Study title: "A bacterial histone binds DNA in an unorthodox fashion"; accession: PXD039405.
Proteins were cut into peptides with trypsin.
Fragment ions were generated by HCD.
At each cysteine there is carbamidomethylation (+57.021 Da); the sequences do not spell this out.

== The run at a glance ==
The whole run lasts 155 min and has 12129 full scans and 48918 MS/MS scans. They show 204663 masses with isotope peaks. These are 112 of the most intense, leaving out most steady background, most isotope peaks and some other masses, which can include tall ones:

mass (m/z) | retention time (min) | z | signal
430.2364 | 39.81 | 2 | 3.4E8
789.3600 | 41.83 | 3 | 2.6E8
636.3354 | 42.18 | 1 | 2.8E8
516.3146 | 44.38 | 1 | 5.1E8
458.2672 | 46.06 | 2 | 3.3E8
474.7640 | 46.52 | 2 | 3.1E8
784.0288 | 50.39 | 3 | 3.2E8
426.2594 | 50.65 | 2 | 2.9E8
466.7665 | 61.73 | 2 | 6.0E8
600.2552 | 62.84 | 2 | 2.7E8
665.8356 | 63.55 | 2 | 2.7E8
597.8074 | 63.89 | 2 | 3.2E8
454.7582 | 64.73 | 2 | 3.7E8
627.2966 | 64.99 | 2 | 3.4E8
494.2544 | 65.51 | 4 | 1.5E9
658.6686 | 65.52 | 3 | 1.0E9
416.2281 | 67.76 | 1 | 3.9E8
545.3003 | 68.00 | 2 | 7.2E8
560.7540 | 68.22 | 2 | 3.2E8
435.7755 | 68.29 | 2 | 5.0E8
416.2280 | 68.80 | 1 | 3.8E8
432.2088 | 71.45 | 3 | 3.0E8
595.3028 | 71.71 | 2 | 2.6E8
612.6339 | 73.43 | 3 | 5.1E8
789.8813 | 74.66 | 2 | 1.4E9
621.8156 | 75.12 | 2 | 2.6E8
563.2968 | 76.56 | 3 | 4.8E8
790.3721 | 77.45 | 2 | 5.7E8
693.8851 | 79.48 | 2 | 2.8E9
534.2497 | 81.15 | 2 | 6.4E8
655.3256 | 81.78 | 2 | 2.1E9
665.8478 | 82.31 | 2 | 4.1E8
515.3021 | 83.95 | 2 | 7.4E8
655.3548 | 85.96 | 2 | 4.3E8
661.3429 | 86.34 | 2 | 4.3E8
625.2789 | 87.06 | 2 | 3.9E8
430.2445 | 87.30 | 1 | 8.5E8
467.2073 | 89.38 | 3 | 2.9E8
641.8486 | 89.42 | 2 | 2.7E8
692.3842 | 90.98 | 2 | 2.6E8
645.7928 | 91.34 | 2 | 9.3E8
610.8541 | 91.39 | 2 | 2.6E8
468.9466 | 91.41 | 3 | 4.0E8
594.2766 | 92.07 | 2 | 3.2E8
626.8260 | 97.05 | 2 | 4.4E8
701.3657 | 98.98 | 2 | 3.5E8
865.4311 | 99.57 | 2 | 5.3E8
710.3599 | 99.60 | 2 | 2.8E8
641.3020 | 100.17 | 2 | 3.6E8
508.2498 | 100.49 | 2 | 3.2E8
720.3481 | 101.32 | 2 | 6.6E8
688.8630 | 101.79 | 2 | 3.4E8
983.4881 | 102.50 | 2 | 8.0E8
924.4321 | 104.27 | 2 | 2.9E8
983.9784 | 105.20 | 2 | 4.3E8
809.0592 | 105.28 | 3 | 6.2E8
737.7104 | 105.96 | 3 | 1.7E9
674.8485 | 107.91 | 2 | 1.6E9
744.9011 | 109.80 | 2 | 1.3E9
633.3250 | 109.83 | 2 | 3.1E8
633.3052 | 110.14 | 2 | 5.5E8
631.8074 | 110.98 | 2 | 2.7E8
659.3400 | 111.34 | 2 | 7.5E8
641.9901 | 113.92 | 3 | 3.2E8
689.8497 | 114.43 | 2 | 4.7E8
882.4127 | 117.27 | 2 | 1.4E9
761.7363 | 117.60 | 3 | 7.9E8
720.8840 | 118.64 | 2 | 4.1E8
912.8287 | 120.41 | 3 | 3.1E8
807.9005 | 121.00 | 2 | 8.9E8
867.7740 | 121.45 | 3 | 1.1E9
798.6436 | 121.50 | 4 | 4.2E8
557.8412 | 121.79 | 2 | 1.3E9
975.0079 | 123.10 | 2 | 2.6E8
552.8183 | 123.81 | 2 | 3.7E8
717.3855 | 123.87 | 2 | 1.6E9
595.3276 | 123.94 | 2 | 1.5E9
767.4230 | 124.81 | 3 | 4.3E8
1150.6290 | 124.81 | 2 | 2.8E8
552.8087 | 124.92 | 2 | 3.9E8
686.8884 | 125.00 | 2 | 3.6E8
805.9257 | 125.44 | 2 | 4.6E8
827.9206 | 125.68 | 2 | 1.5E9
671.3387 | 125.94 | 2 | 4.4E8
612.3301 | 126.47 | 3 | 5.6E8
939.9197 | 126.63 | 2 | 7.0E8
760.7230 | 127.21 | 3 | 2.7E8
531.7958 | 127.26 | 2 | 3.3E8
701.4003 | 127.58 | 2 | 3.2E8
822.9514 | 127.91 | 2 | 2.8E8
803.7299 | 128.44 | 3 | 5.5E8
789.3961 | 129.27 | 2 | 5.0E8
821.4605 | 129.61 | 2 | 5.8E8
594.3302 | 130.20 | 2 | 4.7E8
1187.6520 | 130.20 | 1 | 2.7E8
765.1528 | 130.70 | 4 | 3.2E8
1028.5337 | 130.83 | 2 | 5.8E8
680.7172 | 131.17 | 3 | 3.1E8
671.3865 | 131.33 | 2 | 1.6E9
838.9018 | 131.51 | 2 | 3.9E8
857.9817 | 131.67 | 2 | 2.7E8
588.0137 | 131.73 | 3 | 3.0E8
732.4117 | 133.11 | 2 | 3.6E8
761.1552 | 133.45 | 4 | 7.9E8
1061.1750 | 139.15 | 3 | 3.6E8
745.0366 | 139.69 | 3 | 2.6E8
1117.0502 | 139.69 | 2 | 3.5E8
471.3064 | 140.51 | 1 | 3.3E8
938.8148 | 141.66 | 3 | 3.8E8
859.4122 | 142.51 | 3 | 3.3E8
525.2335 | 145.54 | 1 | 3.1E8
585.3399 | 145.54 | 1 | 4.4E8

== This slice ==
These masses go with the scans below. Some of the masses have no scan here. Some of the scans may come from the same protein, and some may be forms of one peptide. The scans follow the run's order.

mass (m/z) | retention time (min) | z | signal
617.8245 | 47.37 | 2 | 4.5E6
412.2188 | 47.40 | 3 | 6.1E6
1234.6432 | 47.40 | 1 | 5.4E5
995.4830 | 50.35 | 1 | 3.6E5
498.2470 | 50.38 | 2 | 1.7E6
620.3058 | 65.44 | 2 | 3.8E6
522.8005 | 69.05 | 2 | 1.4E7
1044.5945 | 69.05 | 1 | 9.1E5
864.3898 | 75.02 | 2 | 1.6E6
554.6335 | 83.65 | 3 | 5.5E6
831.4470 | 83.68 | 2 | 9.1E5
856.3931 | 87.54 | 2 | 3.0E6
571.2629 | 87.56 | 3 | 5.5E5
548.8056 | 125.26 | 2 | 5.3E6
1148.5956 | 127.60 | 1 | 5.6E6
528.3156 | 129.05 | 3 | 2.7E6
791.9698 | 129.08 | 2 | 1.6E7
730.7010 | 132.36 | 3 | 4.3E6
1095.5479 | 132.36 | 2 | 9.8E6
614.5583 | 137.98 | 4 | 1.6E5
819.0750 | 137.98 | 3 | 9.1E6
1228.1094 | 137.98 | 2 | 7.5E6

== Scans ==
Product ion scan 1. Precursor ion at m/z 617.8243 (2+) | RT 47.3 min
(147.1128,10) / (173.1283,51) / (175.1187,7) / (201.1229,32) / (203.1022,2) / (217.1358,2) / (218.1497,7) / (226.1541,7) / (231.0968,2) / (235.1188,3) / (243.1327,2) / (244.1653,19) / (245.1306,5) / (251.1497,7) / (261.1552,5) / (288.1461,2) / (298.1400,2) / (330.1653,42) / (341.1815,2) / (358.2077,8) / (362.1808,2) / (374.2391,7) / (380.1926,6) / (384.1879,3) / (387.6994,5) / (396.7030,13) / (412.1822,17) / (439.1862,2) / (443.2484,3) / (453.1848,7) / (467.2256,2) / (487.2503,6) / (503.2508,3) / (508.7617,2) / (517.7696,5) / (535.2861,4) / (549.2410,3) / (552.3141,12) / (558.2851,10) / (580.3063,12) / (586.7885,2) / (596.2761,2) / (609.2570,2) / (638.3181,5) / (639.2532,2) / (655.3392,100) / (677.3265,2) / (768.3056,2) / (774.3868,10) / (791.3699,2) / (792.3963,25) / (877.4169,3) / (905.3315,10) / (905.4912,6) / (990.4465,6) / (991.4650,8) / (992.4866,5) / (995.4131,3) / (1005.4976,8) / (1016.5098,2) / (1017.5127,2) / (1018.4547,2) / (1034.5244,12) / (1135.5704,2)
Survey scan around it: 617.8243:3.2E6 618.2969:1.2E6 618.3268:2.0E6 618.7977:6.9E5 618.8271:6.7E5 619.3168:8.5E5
Best hit: SIEIHPAENPK (prob. 0.99)
Source protein: L-glutamate gamma-semialdehyde dehydrogenase (putA, Q6MNK1)
Marked peaks:
(147.1128,10) = y1 / (173.1283,51) = a2 / (175.1187,7) = unassigned / (201.1229,32) = b2 / (203.1022,2) = unassigned / (217.1358,2) = unassigned / (218.1497,7) = unassigned / (226.1541,7) = y2-H2O / (231.0968,2) = unassigned / (235.1188,3) = internal HP / (243.1327,2) = internal IE / (244.1653,19) = y2 / (245.1306,5) = unassigned / (251.1497,7) = internal IH / (261.1552,5) = unassigned / (288.1461,2) = unassigned / (298.1400,2) = internal PAE / (330.1653,42) = b3 / (341.1815,2) = y3-NH3 / (358.2077,8) = y3 / (362.1808,2) = internal EIH-H2O / (374.2391,7) = unassigned / (380.1926,6) = internal EIH / (384.1879,3) = unassigned / (387.6994,5) = y7-H2O(2+) / (396.7030,13) = y7(2+) / (412.1822,17) = internal PAEN / (439.1862,2) = unassigned / (443.2484,3) = b4 / (453.1848,7) = unassigned / (467.2256,2) = unassigned / (487.2503,6) = y4 / (503.2508,3) = unassigned / (508.7617,2) = y9-H2O(2+) / (517.7696,5) = y9(2+) / (535.2861,4) = unassigned / (549.2410,3) = unassigned / (552.3141,12) = a5 / (558.2851,10) = y5 / (580.3063,12) = b5 / (586.7885,2) = unassigned / (596.2761,2) = unassigned / (609.2570,2) = unassigned / (638.3181,5) = y6-NH3 / (639.2532,2) = unassigned / (655.3392,100) = y6 / (677.3265,2) = unassigned / (768.3056,2) = unassigned / (774.3868,10) = y7-H2O / (791.3699,2) = unassigned / (792.3963,25) = y7 / (877.4169,3) = unassigned / (905.3315,10) = unassigned / (905.4912,6) = unassigned / (990.4465,6) = unassigned / (991.4650,8) = unassigned / (992.4866,5) = unassigned / (995.4131,3) = unassigned / (1005.4976,8) = unassigned / (1016.5098,2) = y9-H2O / (1017.5127,2) = y9-H2O+i / (1018.4547,2) = unassigned / (1034.5244,12) = y9 / (1135.5704,2) = unassigned

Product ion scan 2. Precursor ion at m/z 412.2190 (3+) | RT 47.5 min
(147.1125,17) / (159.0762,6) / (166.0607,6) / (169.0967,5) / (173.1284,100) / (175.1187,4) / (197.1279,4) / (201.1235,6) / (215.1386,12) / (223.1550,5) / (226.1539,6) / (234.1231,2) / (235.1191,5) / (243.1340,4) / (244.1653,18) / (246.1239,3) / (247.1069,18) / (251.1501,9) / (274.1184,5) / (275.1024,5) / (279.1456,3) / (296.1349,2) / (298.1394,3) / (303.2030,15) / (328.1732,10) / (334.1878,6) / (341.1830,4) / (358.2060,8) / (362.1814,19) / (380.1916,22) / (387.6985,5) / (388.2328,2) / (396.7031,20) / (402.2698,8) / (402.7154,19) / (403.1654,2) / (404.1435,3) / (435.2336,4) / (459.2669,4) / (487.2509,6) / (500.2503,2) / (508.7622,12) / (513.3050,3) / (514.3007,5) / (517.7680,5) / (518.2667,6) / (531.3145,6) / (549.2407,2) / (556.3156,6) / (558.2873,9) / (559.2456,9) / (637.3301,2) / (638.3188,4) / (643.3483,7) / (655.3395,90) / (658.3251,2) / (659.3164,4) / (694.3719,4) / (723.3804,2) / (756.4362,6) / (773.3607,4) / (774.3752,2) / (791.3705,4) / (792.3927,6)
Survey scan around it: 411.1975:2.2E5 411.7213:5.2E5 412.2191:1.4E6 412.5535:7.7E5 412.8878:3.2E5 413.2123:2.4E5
The same neutral mass as scan 1, in a different charge state and at about the same time. Shared peaks include that scan's y2, y3, y4, y5, y6, y7, y7(2+) and y9(2+).
Best hit: SIEIHPAENPK (prob. 0.99)
Source protein: L-glutamate gamma-semialdehyde dehydrogenase (putA, Q6MNK1)
Marked peaks:
(147.1125,17) = y1 / (159.0762,6) = unassigned / (166.0607,6) = unassigned / (169.0967,5) = internal PA / (173.1284,100) = a2 / (175.1187,4) = unassigned / (197.1279,4) = unassigned / (201.1235,6) = b2 / (215.1386,12) = internal IE-CO / (223.1550,5) = internal IH-CO / (226.1539,6) = y2-H2O / (234.1231,2) = unassigned / (235.1191,5) = internal HP / (243.1340,4) = internal IE / (244.1653,18) = y2 / (246.1239,3) = unassigned / (247.1069,18) = unassigned / (251.1501,9) = internal IH / (274.1184,5) = unassigned / (275.1024,5) = unassigned / (279.1456,3) = unassigned / (296.1349,2) = unassigned / (298.1394,3) = internal PAE / (303.2030,15) = unassigned / (328.1732,10) = y6(2+) / (334.1878,6) = unassigned / (341.1830,4) = y3-NH3 / (358.2060,8) = y3 / (362.1814,19) = internal EIH-H2O / (380.1916,22) = internal EIH / (387.6985,5) = y7-H2O(2+) / (388.2328,2) = unassigned / (396.7031,20) = y7(2+) / (402.2698,8) = unassigned / (402.7154,19) = unassigned / (403.1654,2) = unassigned / (404.1435,3) = unassigned / (435.2336,4) = unassigned / (459.2669,4) = unassigned / (487.2509,6) = y4 / (500.2503,2) = unassigned / (508.7622,12) = y9-H2O(2+) / (513.3050,3) = unassigned / (514.3007,5) = unassigned / (517.7680,5) = y9(2+) / (518.2667,6) = y9(2+)+i / (531.3145,6) = unassigned / (549.2407,2) = unassigned / (556.3156,6) = unassigned / (558.2873,9) = y5 / (559.2456,9) = unassigned / (637.3301,2) = y6-H2O / (638.3188,4) = y6-NH3 / (643.3483,7) = unassigned / (655.3395,90) = y6 / (658.3251,2) = unassigned / (659.3164,4) = unassigned / (694.3719,4) = unassigned / (723.3804,2) = unassigned / (756.4362,6) = unassigned / (773.3607,4) = unassigned / (774.3752,2) = unassigned / (791.3705,4) = unassigned / (792.3927,6) = y7
Likely also present: DASAHLSPAVNR, charge 3, m/z 413.21; its peaks: 175.1187 -> y1, 388.2328 -> y3, 459.2669 -> y4, 556.3156 -> y5, 643.3483 -> y6, 756.4362 -> y7

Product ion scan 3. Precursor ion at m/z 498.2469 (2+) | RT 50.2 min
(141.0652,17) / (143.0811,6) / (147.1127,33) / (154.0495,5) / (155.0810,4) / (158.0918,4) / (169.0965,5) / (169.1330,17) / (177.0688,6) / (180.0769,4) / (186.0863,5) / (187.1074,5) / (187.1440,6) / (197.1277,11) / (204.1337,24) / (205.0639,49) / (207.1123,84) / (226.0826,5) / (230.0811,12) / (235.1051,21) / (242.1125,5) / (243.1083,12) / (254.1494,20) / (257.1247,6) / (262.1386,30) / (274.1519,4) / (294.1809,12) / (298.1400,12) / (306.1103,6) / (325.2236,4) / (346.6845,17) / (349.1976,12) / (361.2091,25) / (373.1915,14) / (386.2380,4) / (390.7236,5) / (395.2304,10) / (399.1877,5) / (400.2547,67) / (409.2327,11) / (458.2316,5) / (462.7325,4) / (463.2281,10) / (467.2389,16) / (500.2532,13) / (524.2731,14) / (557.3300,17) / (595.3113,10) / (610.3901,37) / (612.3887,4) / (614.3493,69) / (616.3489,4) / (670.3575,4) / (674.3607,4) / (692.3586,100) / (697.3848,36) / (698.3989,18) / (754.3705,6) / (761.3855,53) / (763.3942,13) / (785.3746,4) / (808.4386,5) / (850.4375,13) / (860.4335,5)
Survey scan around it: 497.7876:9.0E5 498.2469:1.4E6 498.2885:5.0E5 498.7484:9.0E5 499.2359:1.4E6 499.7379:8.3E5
Best hit: AYM(+15.99)GPVVDK (prob. 0.99)
Source protein: L-glutamate gamma-semialdehyde dehydrogenase (putA, Q6MNK1)
Marked peaks:
(141.0652,17) = unassigned / (143.0811,6) = unassigned / (147.1127,33) = y1 / (154.0495,5) = unassigned / (155.0810,4) = unassigned / (158.0918,4) = unassigned / (169.0965,5) = unassigned / (169.1330,17) = unassigned / (177.0688,6) = unassigned / (180.0769,4) = unassigned / (186.0863,5) = unassigned / (187.1074,5) = unassigned / (187.1440,6) = unassigned / (197.1277,11) = unassigned / (204.1337,24) = unassigned / (205.0639,49) = unassigned / (207.1123,84) = a2 / (226.0826,5) = unassigned / (230.0811,12) = unassigned / (235.1051,21) = b2 / (242.1125,5) = unassigned / (243.1083,12) = unassigned / (254.1494,20) = internal GPV / (257.1247,6) = unassigned / (262.1386,30) = y2 / (274.1519,4) = unassigned / (294.1809,12) = unassigned / (298.1400,12) = unassigned / (306.1103,6) = unassigned / (325.2236,4) = unassigned / (346.6845,17) = unassigned / (349.1976,12) = unassigned / (361.2091,25) = y3 / (373.1915,14) = unassigned / (386.2380,4) = unassigned / (390.7236,5) = unassigned / (395.2304,10) = unassigned / (399.1877,5) = unassigned / (400.2547,67) = unassigned / (409.2327,11) = unassigned / (458.2316,5) = unassigned / (462.7325,4) = y8(2+) / (463.2281,10) = unassigned / (467.2389,16) = unassigned / (500.2532,13) = unassigned / (524.2731,14) = unassigned / (557.3300,17) = y5 / (595.3113,10) = unassigned / (610.3901,37) = unassigned / (612.3887,4) = unassigned / (614.3493,69) = y6 / (616.3489,4) = unassigned / (670.3575,4) = b7-CH4SO / (674.3607,4) = unassigned / (692.3586,100) = unassigned / (697.3848,36) = y7-CH4SO / (698.3989,18) = unassigned / (754.3705,6) = unassigned / (761.3855,53) = y7 / (763.3942,13) = unassigned / (785.3746,4) = unassigned / (808.4386,5) = unassigned / (850.4375,13) = unassigned / (860.4335,5) = unassigned
Likely also present: M(+15.99)GTPAETFK, charge 2, m/z 499.24; its peaks: 205.0639 -> b2, 294.1809 -> y2, 306.1103 -> b3, 395.2304 -> y3, 524.2731 -> y4, 595.3113 -> y5, 692.3586 -> y6

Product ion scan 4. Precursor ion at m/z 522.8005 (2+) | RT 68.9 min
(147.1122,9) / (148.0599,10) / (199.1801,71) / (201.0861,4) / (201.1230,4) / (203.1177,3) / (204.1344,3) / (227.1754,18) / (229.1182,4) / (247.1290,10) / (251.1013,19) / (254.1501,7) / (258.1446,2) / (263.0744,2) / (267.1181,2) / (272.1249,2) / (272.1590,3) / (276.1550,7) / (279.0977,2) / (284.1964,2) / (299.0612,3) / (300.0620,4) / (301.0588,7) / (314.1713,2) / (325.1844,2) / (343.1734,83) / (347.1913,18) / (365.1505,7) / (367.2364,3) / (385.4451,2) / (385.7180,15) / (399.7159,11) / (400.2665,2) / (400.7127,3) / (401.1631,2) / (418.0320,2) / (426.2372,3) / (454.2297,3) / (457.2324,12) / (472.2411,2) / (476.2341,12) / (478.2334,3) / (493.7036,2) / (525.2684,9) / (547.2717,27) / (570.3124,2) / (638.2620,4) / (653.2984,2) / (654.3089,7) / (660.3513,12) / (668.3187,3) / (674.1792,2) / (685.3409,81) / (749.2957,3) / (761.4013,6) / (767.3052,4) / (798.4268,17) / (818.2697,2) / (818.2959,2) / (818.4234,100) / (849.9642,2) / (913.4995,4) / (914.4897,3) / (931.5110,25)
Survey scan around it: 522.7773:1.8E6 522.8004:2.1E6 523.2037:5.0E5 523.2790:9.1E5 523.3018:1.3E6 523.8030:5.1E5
Best hit: ILGTIAEAEK (prob. 0.99)
Source protein: L-glutamate gamma-semialdehyde dehydrogenase (putA, Q6MNK1)
Marked peaks:
(147.1122,9) = y1 / (148.0599,10) = unassigned / (199.1801,71) = a2 / (201.0861,4) = internal AE / (201.1230,4) = unassigned / (203.1177,3) = unassigned / (204.1344,3) = unassigned / (227.1754,18) = b2 / (229.1182,4) = unassigned / (247.1290,10) = unassigned / (251.1013,19) = unassigned / (254.1501,7) = internal LGT-H2O / (258.1446,2) = y2-H2O / (263.0744,2) = unassigned / (267.1181,2) = unassigned / (272.1249,2) = internal AEA / (272.1590,3) = internal LGT / (276.1550,7) = y2 / (279.0977,2) = unassigned / (284.1964,2) = b3 / (299.0612,3) = unassigned / (300.0620,4) = unassigned / (301.0588,7) = unassigned / (314.1713,2) = internal IAE / (325.1844,2) = unassigned / (343.1734,83) = unassigned / (347.1913,18) = y3 / (365.1505,7) = unassigned / (367.2364,3) = b4-H2O / (385.4451,2) = unassigned / (385.7180,15) = unassigned / (399.7159,11) = unassigned / (400.2665,2) = unassigned / (400.7127,3) = y8-H2O(2+) / (401.1631,2) = internal AEAE / (418.0320,2) = unassigned / (426.2372,3) = unassigned / (454.2297,3) = unassigned / (457.2324,12) = unassigned / (472.2411,2) = unassigned / (476.2341,12) = y4 / (478.2334,3) = unassigned / (493.7036,2) = unassigned / (525.2684,9) = unassigned / (547.2717,27) = y5 / (570.3124,2) = unassigned / (638.2620,4) = unassigned / (653.2984,2) = unassigned / (654.3089,7) = unassigned / (660.3513,12) = y6 / (668.3187,3) = unassigned / (674.1792,2) = unassigned / (685.3409,81) = unassigned / (749.2957,3) = unassigned / (761.4013,6) = y7 / (767.3052,4) = unassigned / (798.4268,17) = unassigned / (818.2697,2) = unassigned / (818.2959,2) = unassigned / (818.4234,100) = y8 / (849.9642,2) = unassigned / (913.4995,4) = y9-H2O / (914.4897,3) = y9-NH3 / (931.5110,25) = y9
Likely also present: RYHLDIVE, charge 2, m/z 522.78; its peaks: 148.0599 -> y1, 247.1290 -> y2, 457.2324 -> b3, 570.3124 -> b4, 685.3409 -> b5, 798.4268 -> b6

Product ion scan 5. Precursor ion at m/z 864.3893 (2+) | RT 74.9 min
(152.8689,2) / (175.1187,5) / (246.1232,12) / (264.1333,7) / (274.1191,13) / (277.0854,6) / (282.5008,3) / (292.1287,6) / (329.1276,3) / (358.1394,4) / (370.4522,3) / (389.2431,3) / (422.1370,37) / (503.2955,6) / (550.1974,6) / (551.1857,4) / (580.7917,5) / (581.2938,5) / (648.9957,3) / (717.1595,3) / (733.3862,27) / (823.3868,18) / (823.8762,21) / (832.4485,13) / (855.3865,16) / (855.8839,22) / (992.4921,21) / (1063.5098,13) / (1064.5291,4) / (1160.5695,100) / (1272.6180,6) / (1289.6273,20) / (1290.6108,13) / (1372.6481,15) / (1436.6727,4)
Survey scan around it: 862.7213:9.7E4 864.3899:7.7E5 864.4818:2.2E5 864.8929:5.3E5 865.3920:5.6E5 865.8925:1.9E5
Best hit: QYM(+15.99)EPACVTENTLR (prob. 0.99)
Source protein: L-glutamate gamma-semialdehyde dehydrogenase (putA, Q6MNK1)
Marked peaks:
(152.8689,2) = unassigned / (175.1187,5) = y1 / (246.1232,12) = unassigned / (264.1333,7) = a2 / (274.1191,13) = b2-H2O / (277.0854,6) = internal M(+15.99)E / (282.5008,3) = unassigned / (292.1287,6) = b2 / (329.1276,3) = internal PAC / (358.1394,4) = unassigned / (370.4522,3) = unassigned / (389.2431,3) = y3 / (422.1370,37) = b3-NH3 / (503.2955,6) = y4 / (550.1974,6) = b4-H2O / (551.1857,4) = b4-NH3 / (580.7917,5) = y10(2+) / (581.2938,5) = y10(2+)+i / (648.9957,3) = unassigned / (717.1595,3) = unassigned / (733.3862,27) = y6 / (823.3868,18) = unassigned / (823.8762,21) = unassigned / (832.4485,13) = y7 / (855.3865,16) = p-H2O(2+) / (855.8839,22) = p-NH3(2+) / (992.4921,21) = y8 / (1063.5098,13) = y9 / (1064.5291,4) = unassigned / (1160.5695,100) = y10 / (1272.6180,6) = unassigned / (1289.6273,20) = y11 / (1290.6108,13) = unassigned / (1372.6481,15) = y12-CH4SO / (1436.6727,4) = y12

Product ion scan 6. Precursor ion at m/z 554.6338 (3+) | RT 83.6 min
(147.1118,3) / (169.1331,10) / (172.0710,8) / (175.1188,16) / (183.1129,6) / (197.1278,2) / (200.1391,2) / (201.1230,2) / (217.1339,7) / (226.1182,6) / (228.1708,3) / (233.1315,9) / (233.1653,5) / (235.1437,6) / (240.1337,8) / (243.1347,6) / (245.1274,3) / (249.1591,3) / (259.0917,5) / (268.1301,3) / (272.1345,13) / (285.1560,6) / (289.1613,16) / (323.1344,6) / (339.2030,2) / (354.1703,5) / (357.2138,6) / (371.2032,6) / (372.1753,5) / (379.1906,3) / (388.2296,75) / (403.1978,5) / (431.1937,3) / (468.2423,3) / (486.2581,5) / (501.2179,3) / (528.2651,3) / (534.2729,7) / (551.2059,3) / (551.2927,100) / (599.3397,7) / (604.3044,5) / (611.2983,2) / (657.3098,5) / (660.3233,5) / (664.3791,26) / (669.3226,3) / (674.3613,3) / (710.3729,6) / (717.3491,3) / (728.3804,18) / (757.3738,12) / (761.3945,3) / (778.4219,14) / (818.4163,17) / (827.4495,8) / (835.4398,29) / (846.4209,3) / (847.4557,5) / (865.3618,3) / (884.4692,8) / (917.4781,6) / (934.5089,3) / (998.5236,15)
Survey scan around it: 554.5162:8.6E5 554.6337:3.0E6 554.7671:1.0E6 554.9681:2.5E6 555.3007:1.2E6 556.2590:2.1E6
Best hit: VKEELEVGNLYVNR (prob. 0.99)
Source protein: L-glutamate gamma-semialdehyde dehydrogenase (putA, Q6MNK1)
Marked peaks:
(147.1118,3) = unassigned / (169.1331,10) = unassigned / (172.0710,8) = internal GN / (175.1188,16) = y1 / (183.1129,6) = unassigned / (197.1278,2) = unassigned / (200.1391,2) = unassigned / (201.1230,2) = unassigned / (217.1339,7) = unassigned / (226.1182,6) = unassigned / (228.1708,3) = b2 / (233.1315,9) = unassigned / (233.1653,5) = unassigned / (235.1437,6) = unassigned / (240.1337,8) = unassigned / (243.1347,6) = internal EL / (245.1274,3) = unassigned / (249.1591,3) = unassigned / (259.0917,5) = internal EE / (268.1301,3) = unassigned / (272.1345,13) = y2-NH3 / (285.1560,6) = internal GNL / (289.1613,16) = y2 / (323.1344,6) = unassigned / (339.2030,2) = b3-H2O / (354.1703,5) = unassigned / (357.2138,6) = b3 / (371.2032,6) = y3-NH3 / (372.1753,5) = internal EEL / (379.1906,3) = unassigned / (388.2296,75) = y3 / (403.1978,5) = unassigned / (431.1937,3) = unassigned / (468.2423,3) = b4-H2O / (486.2581,5) = b4 / (501.2179,3) = internal EELE / (528.2651,3) = unassigned / (534.2729,7) = unassigned / (551.2059,3) = unassigned / (551.2927,100) = y4 / (599.3397,7) = b5 / (604.3044,5) = unassigned / (611.2983,2) = unassigned / (657.3098,5) = unassigned / (660.3233,5) = unassigned / (664.3791,26) = y5 / (669.3226,3) = unassigned / (674.3613,3) = unassigned / (710.3729,6) = b6-H2O / (717.3491,3) = unassigned / (728.3804,18) = b6 / (757.3738,12) = unassigned / (761.3945,3) = y6-NH3 / (778.4219,14) = y6 / (818.4163,17) = y7-NH3 / (827.4495,8) = b7 / (835.4398,29) = y7 / (846.4209,3) = unassigned / (847.4557,5) = unassigned / (865.3618,3) = unassigned / (884.4692,8) = b8 / (917.4781,6) = y8-NH3 / (934.5089,3) = y8 / (998.5236,15) = b9

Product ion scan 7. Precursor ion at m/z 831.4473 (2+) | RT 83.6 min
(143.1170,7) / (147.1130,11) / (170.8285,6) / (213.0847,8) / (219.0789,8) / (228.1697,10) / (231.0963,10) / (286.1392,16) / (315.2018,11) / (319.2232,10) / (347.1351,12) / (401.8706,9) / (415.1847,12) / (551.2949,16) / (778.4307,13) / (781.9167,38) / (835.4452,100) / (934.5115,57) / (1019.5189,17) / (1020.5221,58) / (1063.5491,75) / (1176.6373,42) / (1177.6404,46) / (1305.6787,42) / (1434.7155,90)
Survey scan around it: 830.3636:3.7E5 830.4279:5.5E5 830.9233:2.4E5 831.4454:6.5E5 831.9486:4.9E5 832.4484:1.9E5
Same neutral mass as scan 6, in a different charge state and at about the same time. The peaks in common include that scan's b2, y4, y6, y7 and y8.
Best hit: VKEELEVGNLYVNR (prob. 0.99)
Source protein: L-glutamate gamma-semialdehyde dehydrogenase (putA, Q6MNK1)
Marked peaks:
(143.1170,7) = unassigned / (147.1130,11) = unassigned / (170.8285,6) = unassigned / (213.0847,8) = unassigned / (219.0789,8) = unassigned / (228.1697,10) = b2 / (231.0963,10) = unassigned / (286.1392,16) = internal EVG / (315.2018,11) = unassigned / (319.2232,10) = unassigned / (347.1351,12) = unassigned / (401.8706,9) = unassigned / (415.1847,12) = unassigned / (551.2949,16) = y4 / (778.4307,13) = y6 / (781.9167,38) = y13(2+) / (835.4452,100) = y7 / (934.5115,57) = y8 / (1019.5189,17) = unassigned / (1020.5221,58) = unassigned / (1063.5491,75) = y9 / (1176.6373,42) = y10 / (1177.6404,46) = y10+i / (1305.6787,42) = y11 / (1434.7155,90) = y12

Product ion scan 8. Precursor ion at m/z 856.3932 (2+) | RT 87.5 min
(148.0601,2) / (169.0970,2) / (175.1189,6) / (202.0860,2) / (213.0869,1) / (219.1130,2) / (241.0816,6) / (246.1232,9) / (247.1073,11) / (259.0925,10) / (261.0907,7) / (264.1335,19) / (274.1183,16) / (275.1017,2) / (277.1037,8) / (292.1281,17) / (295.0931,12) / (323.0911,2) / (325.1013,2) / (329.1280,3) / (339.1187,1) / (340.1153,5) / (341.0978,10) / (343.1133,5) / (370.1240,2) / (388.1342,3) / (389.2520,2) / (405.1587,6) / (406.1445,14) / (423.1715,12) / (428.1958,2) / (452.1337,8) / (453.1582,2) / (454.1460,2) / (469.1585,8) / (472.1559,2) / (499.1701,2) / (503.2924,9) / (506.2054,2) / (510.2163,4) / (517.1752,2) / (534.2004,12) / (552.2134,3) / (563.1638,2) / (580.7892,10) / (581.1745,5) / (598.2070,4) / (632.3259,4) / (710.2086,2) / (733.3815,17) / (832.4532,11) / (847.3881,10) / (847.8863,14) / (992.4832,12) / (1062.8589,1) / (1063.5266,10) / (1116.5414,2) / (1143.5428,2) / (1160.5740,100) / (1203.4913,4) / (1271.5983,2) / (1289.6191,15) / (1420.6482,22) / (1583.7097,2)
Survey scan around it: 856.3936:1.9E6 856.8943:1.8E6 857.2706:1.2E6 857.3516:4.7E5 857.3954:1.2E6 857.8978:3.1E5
Compared with scan 5, the neutral mass is about 15.99 Da lighter. Shared peaks include that scan's y4, y6, y7, y8, y9, y10, y10(2+) and y11.
Best hit: QYMEPACVTENTLR (prob. 0.99)
Source protein: L-glutamate gamma-semialdehyde dehydrogenase (putA, Q6MNK1)
Marked peaks:
(148.0601,2) = unassigned / (169.0970,2) = internal PA / (175.1189,6) = y1 / (202.0860,2) = unassigned / (213.0869,1) = unassigned / (219.1130,2) = unassigned / (241.0816,6) = unassigned / (246.1232,9) = unassigned / (247.1073,11) = unassigned / (259.0925,10) = unassigned / (261.0907,7) = internal ME / (264.1335,19) = a2 / (274.1183,16) = b2-H2O / (275.1017,2) = b2-NH3 / (277.1037,8) = unassigned / (292.1281,17) = b2 / (295.0931,12) = unassigned / (323.0911,2) = unassigned / (325.1013,2) = unassigned / (329.1280,3) = internal PAC / (339.1187,1) = unassigned / (340.1153,5) = unassigned / (341.0978,10) = unassigned / (343.1133,5) = unassigned / (370.1240,2) = unassigned / (388.1342,3) = unassigned / (389.2520,2) = y3 / (405.1587,6) = b3-H2O / (406.1445,14) = b3-NH3 / (423.1715,12) = b3 / (428.1958,2) = internal PACV / (452.1337,8) = unassigned / (453.1582,2) = unassigned / (454.1460,2) = unassigned / (469.1585,8) = unassigned / (472.1559,2) = unassigned / (499.1701,2) = unassigned / (503.2924,9) = y4 / (506.2054,2) = unassigned / (510.2163,4) = unassigned / (517.1752,2) = unassigned / (534.2004,12) = b4-H2O / (552.2134,3) = b4 / (563.1638,2) = unassigned / (580.7892,10) = y10(2+) / (581.1745,5) = unassigned / (598.2070,4) = unassigned / (632.3259,4) = y5 / (710.2086,2) = unassigned / (733.3815,17) = y6 / (832.4532,11) = y7 / (847.3881,10) = p-H2O(2+) / (847.8863,14) = p-NH3(2+) / (992.4832,12) = y8 / (1062.8589,1) = unassigned / (1063.5266,10) = y9 / (1116.5414,2) = unassigned / (1143.5428,2) = y10-NH3 / (1160.5740,100) = y10 / (1203.4913,4) = unassigned / (1271.5983,2) = y11-H2O / (1289.6191,15) = y11 / (1420.6482,22) = y12 / (1583.7097,2) = y13

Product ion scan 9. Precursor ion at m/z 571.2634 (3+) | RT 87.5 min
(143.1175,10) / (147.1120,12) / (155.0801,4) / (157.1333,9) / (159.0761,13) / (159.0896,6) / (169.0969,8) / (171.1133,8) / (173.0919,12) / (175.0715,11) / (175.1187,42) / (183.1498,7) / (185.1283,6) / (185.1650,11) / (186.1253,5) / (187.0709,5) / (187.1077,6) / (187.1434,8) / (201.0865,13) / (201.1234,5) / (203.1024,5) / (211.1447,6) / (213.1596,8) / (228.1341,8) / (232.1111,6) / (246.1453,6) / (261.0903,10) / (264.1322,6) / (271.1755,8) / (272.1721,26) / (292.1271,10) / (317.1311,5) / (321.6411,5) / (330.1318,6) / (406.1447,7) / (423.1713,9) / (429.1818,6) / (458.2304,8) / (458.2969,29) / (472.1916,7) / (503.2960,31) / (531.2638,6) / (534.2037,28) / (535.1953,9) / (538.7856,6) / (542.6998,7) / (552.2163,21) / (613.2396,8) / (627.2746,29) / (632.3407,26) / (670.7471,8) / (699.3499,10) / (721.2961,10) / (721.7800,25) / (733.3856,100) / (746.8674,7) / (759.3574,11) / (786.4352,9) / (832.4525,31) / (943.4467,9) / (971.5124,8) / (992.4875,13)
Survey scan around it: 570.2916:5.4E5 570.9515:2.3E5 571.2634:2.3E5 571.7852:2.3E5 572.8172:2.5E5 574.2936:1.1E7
The same neutral mass as scan 8, in a different charge state and at about the same time. Recurring here: that scan's b3, b4, y1, y4, y5, y6, y7 and y8.
Best hit: QYMEPACVTENTLR (prob. 0.99)
Source protein: L-glutamate gamma-semialdehyde dehydrogenase (putA, Q6MNK1)
Marked peaks:
(143.1175,10) = unassigned / (147.1120,12) = unassigned / (155.0801,4) = unassigned / (157.1333,9) = unassigned / (159.0761,13) = unassigned / (159.0896,6) = unassigned / (169.0969,8) = internal PA / (171.1133,8) = unassigned / (173.0919,12) = unassigned / (175.0715,11) = unassigned / (175.1187,42) = y1 / (183.1498,7) = unassigned / (185.1283,6) = unassigned / (185.1650,11) = unassigned / (186.1253,5) = y3-H2O(2+) / (187.0709,5) = unassigned / (187.1077,6) = unassigned / (187.1434,8) = unassigned / (201.0865,13) = unassigned / (201.1234,5) = internal VT / (203.1024,5) = unassigned / (211.1447,6) = unassigned / (213.1596,8) = unassigned / (228.1341,8) = unassigned / (232.1111,6) = unassigned / (246.1453,6) = unassigned / (261.0903,10) = internal ME / (264.1322,6) = a2 / (271.1755,8) = y2-NH3 / (272.1721,26) = unassigned / (292.1271,10) = b2 / (317.1311,5) = unassigned / (321.6411,5) = unassigned / (330.1318,6) = unassigned / (406.1447,7) = b3-NH3 / (423.1713,9) = b3 / (429.1818,6) = internal MEPA / (458.2304,8) = unassigned / (458.2969,29) = unassigned / (472.1916,7) = unassigned / (503.2960,31) = y4 / (531.2638,6) = unassigned / (534.2037,28) = b4-H2O / (535.1953,9) = b4-NH3 / (538.7856,6) = unassigned / (542.6998,7) = unassigned / (552.2163,21) = b4 / (613.2396,8) = unassigned / (627.2746,29) = unassigned / (632.3407,26) = y5 / (670.7471,8) = unassigned / (699.3499,10) = unassigned / (721.2961,10) = unassigned / (721.7800,25) = unassigned / (733.3856,100) = y6 / (746.8674,7) = unassigned / (759.3574,11) = unassigned / (786.4352,9) = unassigned / (832.4525,31) = y7 / (943.4467,9) = unassigned / (971.5124,8) = unassigned / (992.4875,13) = y8

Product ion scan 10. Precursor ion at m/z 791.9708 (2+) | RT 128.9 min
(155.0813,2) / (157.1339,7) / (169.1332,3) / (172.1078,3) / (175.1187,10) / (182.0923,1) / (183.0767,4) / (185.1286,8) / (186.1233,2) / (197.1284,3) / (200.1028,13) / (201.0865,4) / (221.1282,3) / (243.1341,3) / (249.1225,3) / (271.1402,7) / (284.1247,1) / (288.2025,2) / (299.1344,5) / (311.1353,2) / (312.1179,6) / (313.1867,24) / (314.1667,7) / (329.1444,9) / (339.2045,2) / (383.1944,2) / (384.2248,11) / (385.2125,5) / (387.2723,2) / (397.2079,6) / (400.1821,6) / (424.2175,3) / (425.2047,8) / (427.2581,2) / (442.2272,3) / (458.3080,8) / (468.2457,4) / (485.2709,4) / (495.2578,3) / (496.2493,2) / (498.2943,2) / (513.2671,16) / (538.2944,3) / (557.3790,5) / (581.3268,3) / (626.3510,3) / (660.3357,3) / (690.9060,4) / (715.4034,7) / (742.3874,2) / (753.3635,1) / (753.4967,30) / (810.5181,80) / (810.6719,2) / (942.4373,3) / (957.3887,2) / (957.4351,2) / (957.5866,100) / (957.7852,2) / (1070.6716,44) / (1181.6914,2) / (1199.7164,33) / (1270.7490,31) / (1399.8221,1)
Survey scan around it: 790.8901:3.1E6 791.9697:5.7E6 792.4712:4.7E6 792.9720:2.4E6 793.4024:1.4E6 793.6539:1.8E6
Best hit: LAQAEIFGPVVAVIR (prob. 0.99)
Source protein: L-glutamate gamma-semialdehyde dehydrogenase (putA, Q6MNK1)
Marked peaks:
(155.0813,2) = internal GP / (157.1339,7) = a2 / (169.1332,3) = internal PV-CO / (172.1078,3) = internal AQ-CO / (175.1187,10) = y1 / (182.0923,1) = unassigned / (183.0767,4) = internal AE-H2O / (185.1286,8) = b2 / (186.1233,2) = unassigned / (197.1284,3) = internal PV / (200.1028,13) = internal AQ / (201.0865,4) = internal AE / (221.1282,3) = unassigned / (243.1341,3) = internal EI / (249.1225,3) = unassigned / (271.1402,7) = internal AQA / (284.1247,1) = unassigned / (288.2025,2) = y2 / (299.1344,5) = unassigned / (311.1353,2) = internal QAE-H2O / (312.1179,6) = unassigned / (313.1867,24) = b3 / (314.1667,7) = unassigned / (329.1444,9) = internal QAE / (339.2045,2) = unassigned / (383.1944,2) = unassigned / (384.2248,11) = b4 / (385.2125,5) = unassigned / (387.2723,2) = y3 / (397.2079,6) = unassigned / (400.1821,6) = internal AQAE / (424.2175,3) = unassigned / (425.2047,8) = unassigned / (427.2581,2) = unassigned / (442.2272,3) = internal QAEI / (458.3080,8) = y4 / (468.2457,4) = unassigned / (485.2709,4) = a5 / (495.2578,3) = b5-H2O / (496.2493,2) = unassigned / (498.2943,2) = unassigned / (513.2671,16) = b5 / (538.2944,3) = unassigned / (557.3790,5) = y5 / (581.3268,3) = unassigned / (626.3510,3) = b6 / (660.3357,3) = unassigned / (690.9060,4) = y13-H2O(2+) / (715.4034,7) = unassigned / (742.3874,2) = unassigned / (753.3635,1) = unassigned / (753.4967,30) = y7 / (810.5181,80) = y8 / (810.6719,2) = unassigned / (942.4373,3) = unassigned / (957.3887,2) = unassigned / (957.4351,2) = unassigned / (957.5866,100) = y9 / (957.7852,2) = unassigned / (1070.6716,44) = y10 / (1181.6914,2) = unassigned / (1199.7164,33) = y11 / (1270.7490,31) = y12 / (1399.8221,1) = unassigned

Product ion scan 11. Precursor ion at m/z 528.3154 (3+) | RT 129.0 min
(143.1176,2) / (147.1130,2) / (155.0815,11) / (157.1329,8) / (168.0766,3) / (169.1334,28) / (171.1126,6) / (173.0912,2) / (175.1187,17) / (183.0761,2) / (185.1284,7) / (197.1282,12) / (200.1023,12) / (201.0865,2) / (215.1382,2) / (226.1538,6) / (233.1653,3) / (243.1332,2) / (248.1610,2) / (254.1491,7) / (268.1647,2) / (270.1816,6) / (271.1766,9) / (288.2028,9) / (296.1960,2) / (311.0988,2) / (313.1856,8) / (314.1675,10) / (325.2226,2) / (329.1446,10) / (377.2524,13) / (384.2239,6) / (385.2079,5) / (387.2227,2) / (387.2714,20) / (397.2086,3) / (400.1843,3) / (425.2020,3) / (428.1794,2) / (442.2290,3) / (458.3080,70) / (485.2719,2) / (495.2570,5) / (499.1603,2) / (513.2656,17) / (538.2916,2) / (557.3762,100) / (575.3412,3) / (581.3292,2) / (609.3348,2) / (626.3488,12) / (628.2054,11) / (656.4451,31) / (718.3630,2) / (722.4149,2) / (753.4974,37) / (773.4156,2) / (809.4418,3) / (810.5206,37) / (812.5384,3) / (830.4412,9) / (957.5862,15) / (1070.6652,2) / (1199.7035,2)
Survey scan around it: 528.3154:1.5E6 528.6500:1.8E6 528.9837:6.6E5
Same neutral mass as scan 10, at another charge and at about the same time. The peaks in common include that scan's y3, y4, y5, y7, y8, y9, y10 and y11.
Best hit: LAQAEIFGPVVAVIR (prob. 0.99)
Source protein: L-glutamate gamma-semialdehyde dehydrogenase (putA, Q6MNK1)
Marked peaks:
(143.1176,2) = internal VA-CO / (147.1130,2) = unassigned / (155.0815,11) = internal GP / (157.1329,8) = a2 / (168.0766,3) = unassigned / (169.1334,28) = internal PV-CO / (171.1126,6) = internal VA / (173.0912,2) = internal AE-CO / (175.1187,17) = y1 / (183.0761,2) = internal AE-H2O / (185.1284,7) = b2 / (197.1282,12) = internal PV / (200.1023,12) = internal AQ / (201.0865,2) = internal AE / (215.1382,2) = internal EI-CO / (226.1538,6) = unassigned / (233.1653,3) = unassigned / (243.1332,2) = internal EI / (248.1610,2) = unassigned / (254.1491,7) = internal GPV / (268.1647,2) = unassigned / (270.1816,6) = internal VVA / (271.1766,9) = y2-NH3 / (288.2028,9) = y2 / (296.1960,2) = internal PVV / (311.0988,2) = unassigned / (313.1856,8) = b3 / (314.1675,10) = unassigned / (325.2226,2) = unassigned / (329.1446,10) = internal QAE / (377.2524,13) = y7(2+) / (384.2239,6) = b4 / (385.2079,5) = unassigned / (387.2227,2) = unassigned / (387.2714,20) = y3 / (397.2086,3) = unassigned / (400.1843,3) = internal AQAE / (425.2020,3) = unassigned / (428.1794,2) = unassigned / (442.2290,3) = internal QAEI / (458.3080,70) = y4 / (485.2719,2) = a5 / (495.2570,5) = b5-H2O / (499.1603,2) = unassigned / (513.2656,17) = b5 / (538.2916,2) = unassigned / (557.3762,100) = y5 / (575.3412,3) = unassigned / (581.3292,2) = unassigned / (609.3348,2) = unassigned / (626.3488,12) = b6 / (628.2054,11) = unassigned / (656.4451,31) = y6 / (718.3630,2) = unassigned / (722.4149,2) = unassigned / (753.4974,37) = y7 / (773.4156,2) = b7 / (809.4418,3) = unassigned / (810.5206,37) = y8 / (812.5384,3) = unassigned / (830.4412,9) = b8 / (957.5862,15) = y9 / (1070.6652,2) = y10 / (1199.7035,2) = y11

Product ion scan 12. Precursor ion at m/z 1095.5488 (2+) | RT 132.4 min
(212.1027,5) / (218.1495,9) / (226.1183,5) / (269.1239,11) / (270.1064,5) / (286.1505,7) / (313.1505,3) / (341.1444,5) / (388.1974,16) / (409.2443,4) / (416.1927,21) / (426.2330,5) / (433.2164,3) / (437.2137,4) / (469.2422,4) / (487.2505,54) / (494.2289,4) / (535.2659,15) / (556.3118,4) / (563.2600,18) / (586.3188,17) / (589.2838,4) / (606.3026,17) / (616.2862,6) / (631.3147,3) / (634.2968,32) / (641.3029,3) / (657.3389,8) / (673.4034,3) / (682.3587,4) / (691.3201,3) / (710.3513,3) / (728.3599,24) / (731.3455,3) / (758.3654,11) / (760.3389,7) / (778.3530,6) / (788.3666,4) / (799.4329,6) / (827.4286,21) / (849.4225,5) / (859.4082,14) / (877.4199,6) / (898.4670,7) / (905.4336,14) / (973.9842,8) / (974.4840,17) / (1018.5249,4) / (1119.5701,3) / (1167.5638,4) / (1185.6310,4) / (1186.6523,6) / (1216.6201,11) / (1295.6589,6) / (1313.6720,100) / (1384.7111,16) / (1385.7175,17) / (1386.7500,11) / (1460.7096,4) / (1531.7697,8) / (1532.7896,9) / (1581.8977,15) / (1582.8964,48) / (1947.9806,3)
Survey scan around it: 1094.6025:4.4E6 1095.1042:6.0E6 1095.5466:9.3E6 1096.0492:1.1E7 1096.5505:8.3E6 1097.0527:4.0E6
Best hit: GSVPGGGFFAPPTIFGDVPGDAK (prob. 0.99)
Source protein: L-glutamate gamma-semialdehyde dehydrogenase (putA, Q6MNK1)
Marked peaks:
(212.1027,5) = internal PGG / (218.1495,9) = y2 / (226.1183,5) = b3-H2O / (269.1239,11) = internal PGGG / (270.1064,5) = internal PGD / (286.1505,7) = unassigned / (313.1505,3) = unassigned / (341.1444,5) = internal PGDA / (388.1974,16) = unassigned / (409.2443,4) = internal PPTI / (416.1927,21) = internal PGGGF / (426.2330,5) = unassigned / (433.2164,3) = unassigned / (437.2137,4) = b6-H2O / (469.2422,4) = y5-H2O / (487.2505,54) = y5 / (494.2289,4) = unassigned / (535.2659,15) = unassigned / (556.3118,4) = internal PPTIF / (563.2600,18) = internal PGGGFF / (586.3188,17) = y6 / (589.2838,4) = unassigned / (606.3026,17) = unassigned / (616.2862,6) = unassigned / (631.3147,3) = unassigned / (634.2968,32) = unassigned / (641.3029,3) = b8-H2O / (657.3389,8) = y13(2+) / (673.4034,3) = unassigned / (682.3587,4) = unassigned / (691.3201,3) = unassigned / (710.3513,3) = unassigned / (728.3599,24) = unassigned / (731.3455,3) = unassigned / (758.3654,11) = y8 / (760.3389,7) = unassigned / (778.3530,6) = unassigned / (788.3666,4) = b9-H2O / (799.4329,6) = unassigned / (827.4286,21) = unassigned / (849.4225,5) = a10 / (859.4082,14) = b10-H2O / (877.4199,6) = b10 / (898.4670,7) = unassigned / (905.4336,14) = y9 / (973.9842,8) = y20(2+) / (974.4840,17) = y20(2+)+i / (1018.5249,4) = y10 / (1119.5701,3) = y11 / (1167.5638,4) = unassigned / (1185.6310,4) = unassigned / (1186.6523,6) = unassigned / (1216.6201,11) = y12 / (1295.6589,6) = y13-H2O / (1313.6720,100) = y13 / (1384.7111,16) = y14 / (1385.7175,17) = y14+i / (1386.7500,11) = unassigned / (1460.7096,4) = unassigned / (1531.7697,8) = y15 / (1532.7896,9) = unassigned / (1581.8977,15) = unassigned / (1582.8964,48) = unassigned / (1947.9806,3) = unassigned

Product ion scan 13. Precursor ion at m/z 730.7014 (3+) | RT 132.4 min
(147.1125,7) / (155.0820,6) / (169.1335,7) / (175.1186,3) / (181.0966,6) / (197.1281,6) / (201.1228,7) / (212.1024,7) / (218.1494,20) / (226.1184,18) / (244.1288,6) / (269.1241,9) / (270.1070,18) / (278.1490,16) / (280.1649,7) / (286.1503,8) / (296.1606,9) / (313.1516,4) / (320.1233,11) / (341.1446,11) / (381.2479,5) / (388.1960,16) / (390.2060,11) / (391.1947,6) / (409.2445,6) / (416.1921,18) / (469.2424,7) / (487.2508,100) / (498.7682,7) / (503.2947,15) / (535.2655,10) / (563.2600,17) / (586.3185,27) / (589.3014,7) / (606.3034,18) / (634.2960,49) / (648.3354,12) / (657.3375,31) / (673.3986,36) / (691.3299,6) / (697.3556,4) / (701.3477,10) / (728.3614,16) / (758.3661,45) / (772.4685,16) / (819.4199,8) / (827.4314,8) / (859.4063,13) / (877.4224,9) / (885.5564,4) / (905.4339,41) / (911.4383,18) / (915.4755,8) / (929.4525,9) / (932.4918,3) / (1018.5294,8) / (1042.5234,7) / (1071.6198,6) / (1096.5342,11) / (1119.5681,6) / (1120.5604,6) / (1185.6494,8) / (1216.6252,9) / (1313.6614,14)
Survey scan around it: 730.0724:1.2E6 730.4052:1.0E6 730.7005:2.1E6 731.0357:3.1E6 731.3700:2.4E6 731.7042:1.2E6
The same neutral mass as scan 12, in a different charge state and at about the same time. Shared peaks include that scan's y6, y8, y9, y10, y11, y12, y13 and y13(2+).
Best hit: GSVPGGGFFAPPTIFGDVPGDAK (prob. 0.99)
Source protein: L-glutamate gamma-semialdehyde dehydrogenase (putA, Q6MNK1)
Marked peaks:
(147.1125,7) = y1 / (155.0820,6) = internal PG / (169.1335,7) = internal VP-CO / (175.1186,3) = unassigned / (181.0966,6) = unassigned / (197.1281,6) = internal VP / (201.1228,7) = y2-NH3 / (212.1024,7) = internal PGG / (218.1494,20) = y2 / (226.1184,18) = b3-H2O / (244.1288,6) = b3 / (269.1241,9) = internal PGGG / (270.1070,18) = internal PGD / (278.1490,16) = internal PPT-H2O / (280.1649,7) = unassigned / (286.1503,8) = unassigned / (296.1606,9) = internal PPT / (313.1516,4) = unassigned / (320.1233,11) = internal FGD / (341.1446,11) = internal PGDA / (381.2479,5) = unassigned / (388.1960,16) = unassigned / (390.2060,11) = unassigned / (391.1947,6) = unassigned / (409.2445,6) = internal PPTI / (416.1921,18) = internal PGGGF / (469.2424,7) = y5-H2O / (487.2508,100) = y5 / (498.7682,7) = unassigned / (503.2947,15) = unassigned / (535.2655,10) = unassigned / (563.2600,17) = internal PGGGFF / (586.3185,27) = y6 / (589.3014,7) = unassigned / (606.3034,18) = unassigned / (634.2960,49) = unassigned / (648.3354,12) = y13-H2O(2+) / (657.3375,31) = y13(2+) / (673.3986,36) = unassigned / (691.3299,6) = unassigned / (697.3556,4) = unassigned / (701.3477,10) = y7 / (728.3614,16) = unassigned / (758.3661,45) = y8 / (772.4685,16) = unassigned / (819.4199,8) = unassigned / (827.4314,8) = unassigned / (859.4063,13) = b10-H2O / (877.4224,9) = b10 / (885.5564,4) = unassigned / (905.4339,41) = y9 / (911.4383,18) = unassigned / (915.4755,8) = unassigned / (929.4525,9) = unassigned / (932.4918,3) = unassigned / (1018.5294,8) = y10 / (1042.5234,7) = unassigned / (1071.6198,6) = unassigned / (1096.5342,11) = unassigned / (1119.5681,6) = y11 / (1120.5604,6) = unassigned / (1185.6494,8) = unassigned / (1216.6252,9) = y12 / (1313.6614,14) = y13
Likely also present: YSISGVPVTVNGELVGILTNR, charge 3, m/z 730.07; its peaks: 175.1186 -> y1, 390.2060 -> y3, 503.2947 -> y4, 673.3986 -> y6, 772.4685 -> y7, 885.5564 -> y8, 1071.6198 -> y10, 1185.6494 -> y11

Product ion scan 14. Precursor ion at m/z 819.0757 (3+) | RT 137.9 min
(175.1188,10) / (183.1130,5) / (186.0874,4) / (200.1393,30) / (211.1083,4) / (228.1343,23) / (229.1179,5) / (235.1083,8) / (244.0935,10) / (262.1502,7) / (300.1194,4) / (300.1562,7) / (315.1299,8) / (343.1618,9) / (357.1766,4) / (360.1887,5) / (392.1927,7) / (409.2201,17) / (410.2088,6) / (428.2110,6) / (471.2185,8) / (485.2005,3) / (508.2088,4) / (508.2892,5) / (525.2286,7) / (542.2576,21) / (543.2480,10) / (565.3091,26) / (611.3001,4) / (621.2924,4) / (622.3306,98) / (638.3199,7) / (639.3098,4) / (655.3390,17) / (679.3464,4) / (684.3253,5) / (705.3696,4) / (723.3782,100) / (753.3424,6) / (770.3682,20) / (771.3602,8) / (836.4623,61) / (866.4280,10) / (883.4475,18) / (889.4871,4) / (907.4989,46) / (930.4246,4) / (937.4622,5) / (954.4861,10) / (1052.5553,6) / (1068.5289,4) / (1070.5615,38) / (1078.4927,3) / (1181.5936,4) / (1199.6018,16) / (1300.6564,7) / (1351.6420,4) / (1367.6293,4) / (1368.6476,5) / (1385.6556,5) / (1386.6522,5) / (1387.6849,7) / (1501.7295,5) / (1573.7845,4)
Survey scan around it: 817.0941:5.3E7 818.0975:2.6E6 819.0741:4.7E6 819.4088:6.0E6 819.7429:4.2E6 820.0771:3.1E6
Best hit: NLDQALDIANSTEYALTGGVFSR (prob. 0.99)
Source protein: L-glutamate gamma-semialdehyde dehydrogenase (putA, Q6MNK1)
Marked peaks:
(175.1188,10) = y1 / (183.1130,5) = unassigned / (186.0874,4) = internal AN / (200.1393,30) = a2 / (211.1083,4) = b2-NH3 / (228.1343,23) = b2 / (229.1179,5) = internal LD / (235.1083,8) = internal YA / (244.0935,10) = internal DQ / (262.1502,7) = y2 / (300.1194,4) = unassigned / (300.1562,7) = internal ALD / (315.1299,8) = internal DQA / (343.1618,9) = b3 / (357.1766,4) = internal LDQ / (360.1887,5) = unassigned / (392.1927,7) = y3-NH3 / (409.2201,17) = y3 / (410.2088,6) = unassigned / (428.2110,6) = internal LDQA / (471.2185,8) = b4 / (485.2005,3) = unassigned / (508.2088,4) = unassigned / (508.2892,5) = y4 / (525.2286,7) = b5-NH3 / (542.2576,21) = b5 / (543.2480,10) = unassigned / (565.3091,26) = y5 / (611.3001,4) = unassigned / (621.2924,4) = unassigned / (622.3306,98) = y6 / (638.3199,7) = b6-NH3 / (639.3098,4) = unassigned / (655.3390,17) = b6 / (679.3464,4) = unassigned / (684.3253,5) = unassigned / (705.3696,4) = y7-H2O / (723.3782,100) = y7 / (753.3424,6) = b7-NH3 / (770.3682,20) = b7 / (771.3602,8) = unassigned / (836.4623,61) = y8 / (866.4280,10) = b8-NH3 / (883.4475,18) = b8 / (889.4871,4) = y9-H2O / (907.4989,46) = y9 / (930.4246,4) = unassigned / (937.4622,5) = b9-NH3 / (954.4861,10) = b9 / (1052.5553,6) = y10-H2O / (1068.5289,4) = b10 / (1070.5615,38) = y10 / (1078.4927,3) = unassigned / (1181.5936,4) = y11-H2O / (1199.6018,16) = y11 / (1300.6564,7) = y12 / (1351.6420,4) = unassigned / (1367.6293,4) = unassigned / (1368.6476,5) = unassigned / (1385.6556,5) = b13 / (1386.6522,5) = b13+i / (1387.6849,7) = y13 / (1501.7295,5) = y14 / (1573.7845,4) = unassigned

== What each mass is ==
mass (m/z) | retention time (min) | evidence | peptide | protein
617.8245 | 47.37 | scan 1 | SIEIHPAENPK | putA
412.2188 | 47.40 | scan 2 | SIEIHPAENPK | putA
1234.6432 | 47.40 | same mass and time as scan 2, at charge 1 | SIEIHPAENPK | putA
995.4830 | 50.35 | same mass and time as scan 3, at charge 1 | AYM(+15.99)GPVVDK | putA
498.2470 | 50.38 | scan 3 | AYM(+15.99)GPVVDK | putA
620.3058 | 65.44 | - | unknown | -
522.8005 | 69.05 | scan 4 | ILGTIAEAEK | putA
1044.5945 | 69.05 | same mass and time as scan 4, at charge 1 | ILGTIAEAEK | putA
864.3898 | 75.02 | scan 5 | QYM(+15.99)EPACVTENTLR | putA
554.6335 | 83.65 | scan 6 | VKEELEVGNLYVNR | putA
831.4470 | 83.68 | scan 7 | VKEELEVGNLYVNR | putA
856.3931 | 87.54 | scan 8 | QYMEPACVTENTLR | putA
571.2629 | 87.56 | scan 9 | QYMEPACVTENTLR | putA
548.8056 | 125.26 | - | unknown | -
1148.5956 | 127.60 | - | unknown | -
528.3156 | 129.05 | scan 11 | LAQAEIFGPVVAVIR | putA
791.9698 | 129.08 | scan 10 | LAQAEIFGPVVAVIR | putA
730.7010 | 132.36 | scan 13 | GSVPGGGFFAPPTIFGDVPGDAK | putA
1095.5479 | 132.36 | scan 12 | GSVPGGGFFAPPTIFGDVPGDAK | putA
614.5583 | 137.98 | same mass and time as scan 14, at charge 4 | NLDQALDIANSTEYALTGGVFSR | putA
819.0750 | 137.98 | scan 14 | NLDQALDIANSTEYALTGGVFSR | putA
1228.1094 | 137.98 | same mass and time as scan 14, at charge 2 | NLDQALDIANSTEYALTGGVFSR | putA

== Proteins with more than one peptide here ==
- Scans 1, 2, 3, 4, 5, 6, 7, 8, 9, 10, 11, 12, 13 and 14: 8 peptides of L-glutamate gamma-semialdehyde dehydrogenase (putA, Q6MNK1). These scans cover residues 804-823, 829-838, 846-883, 886-908, 916-929 and 961-974 of its 982 residues.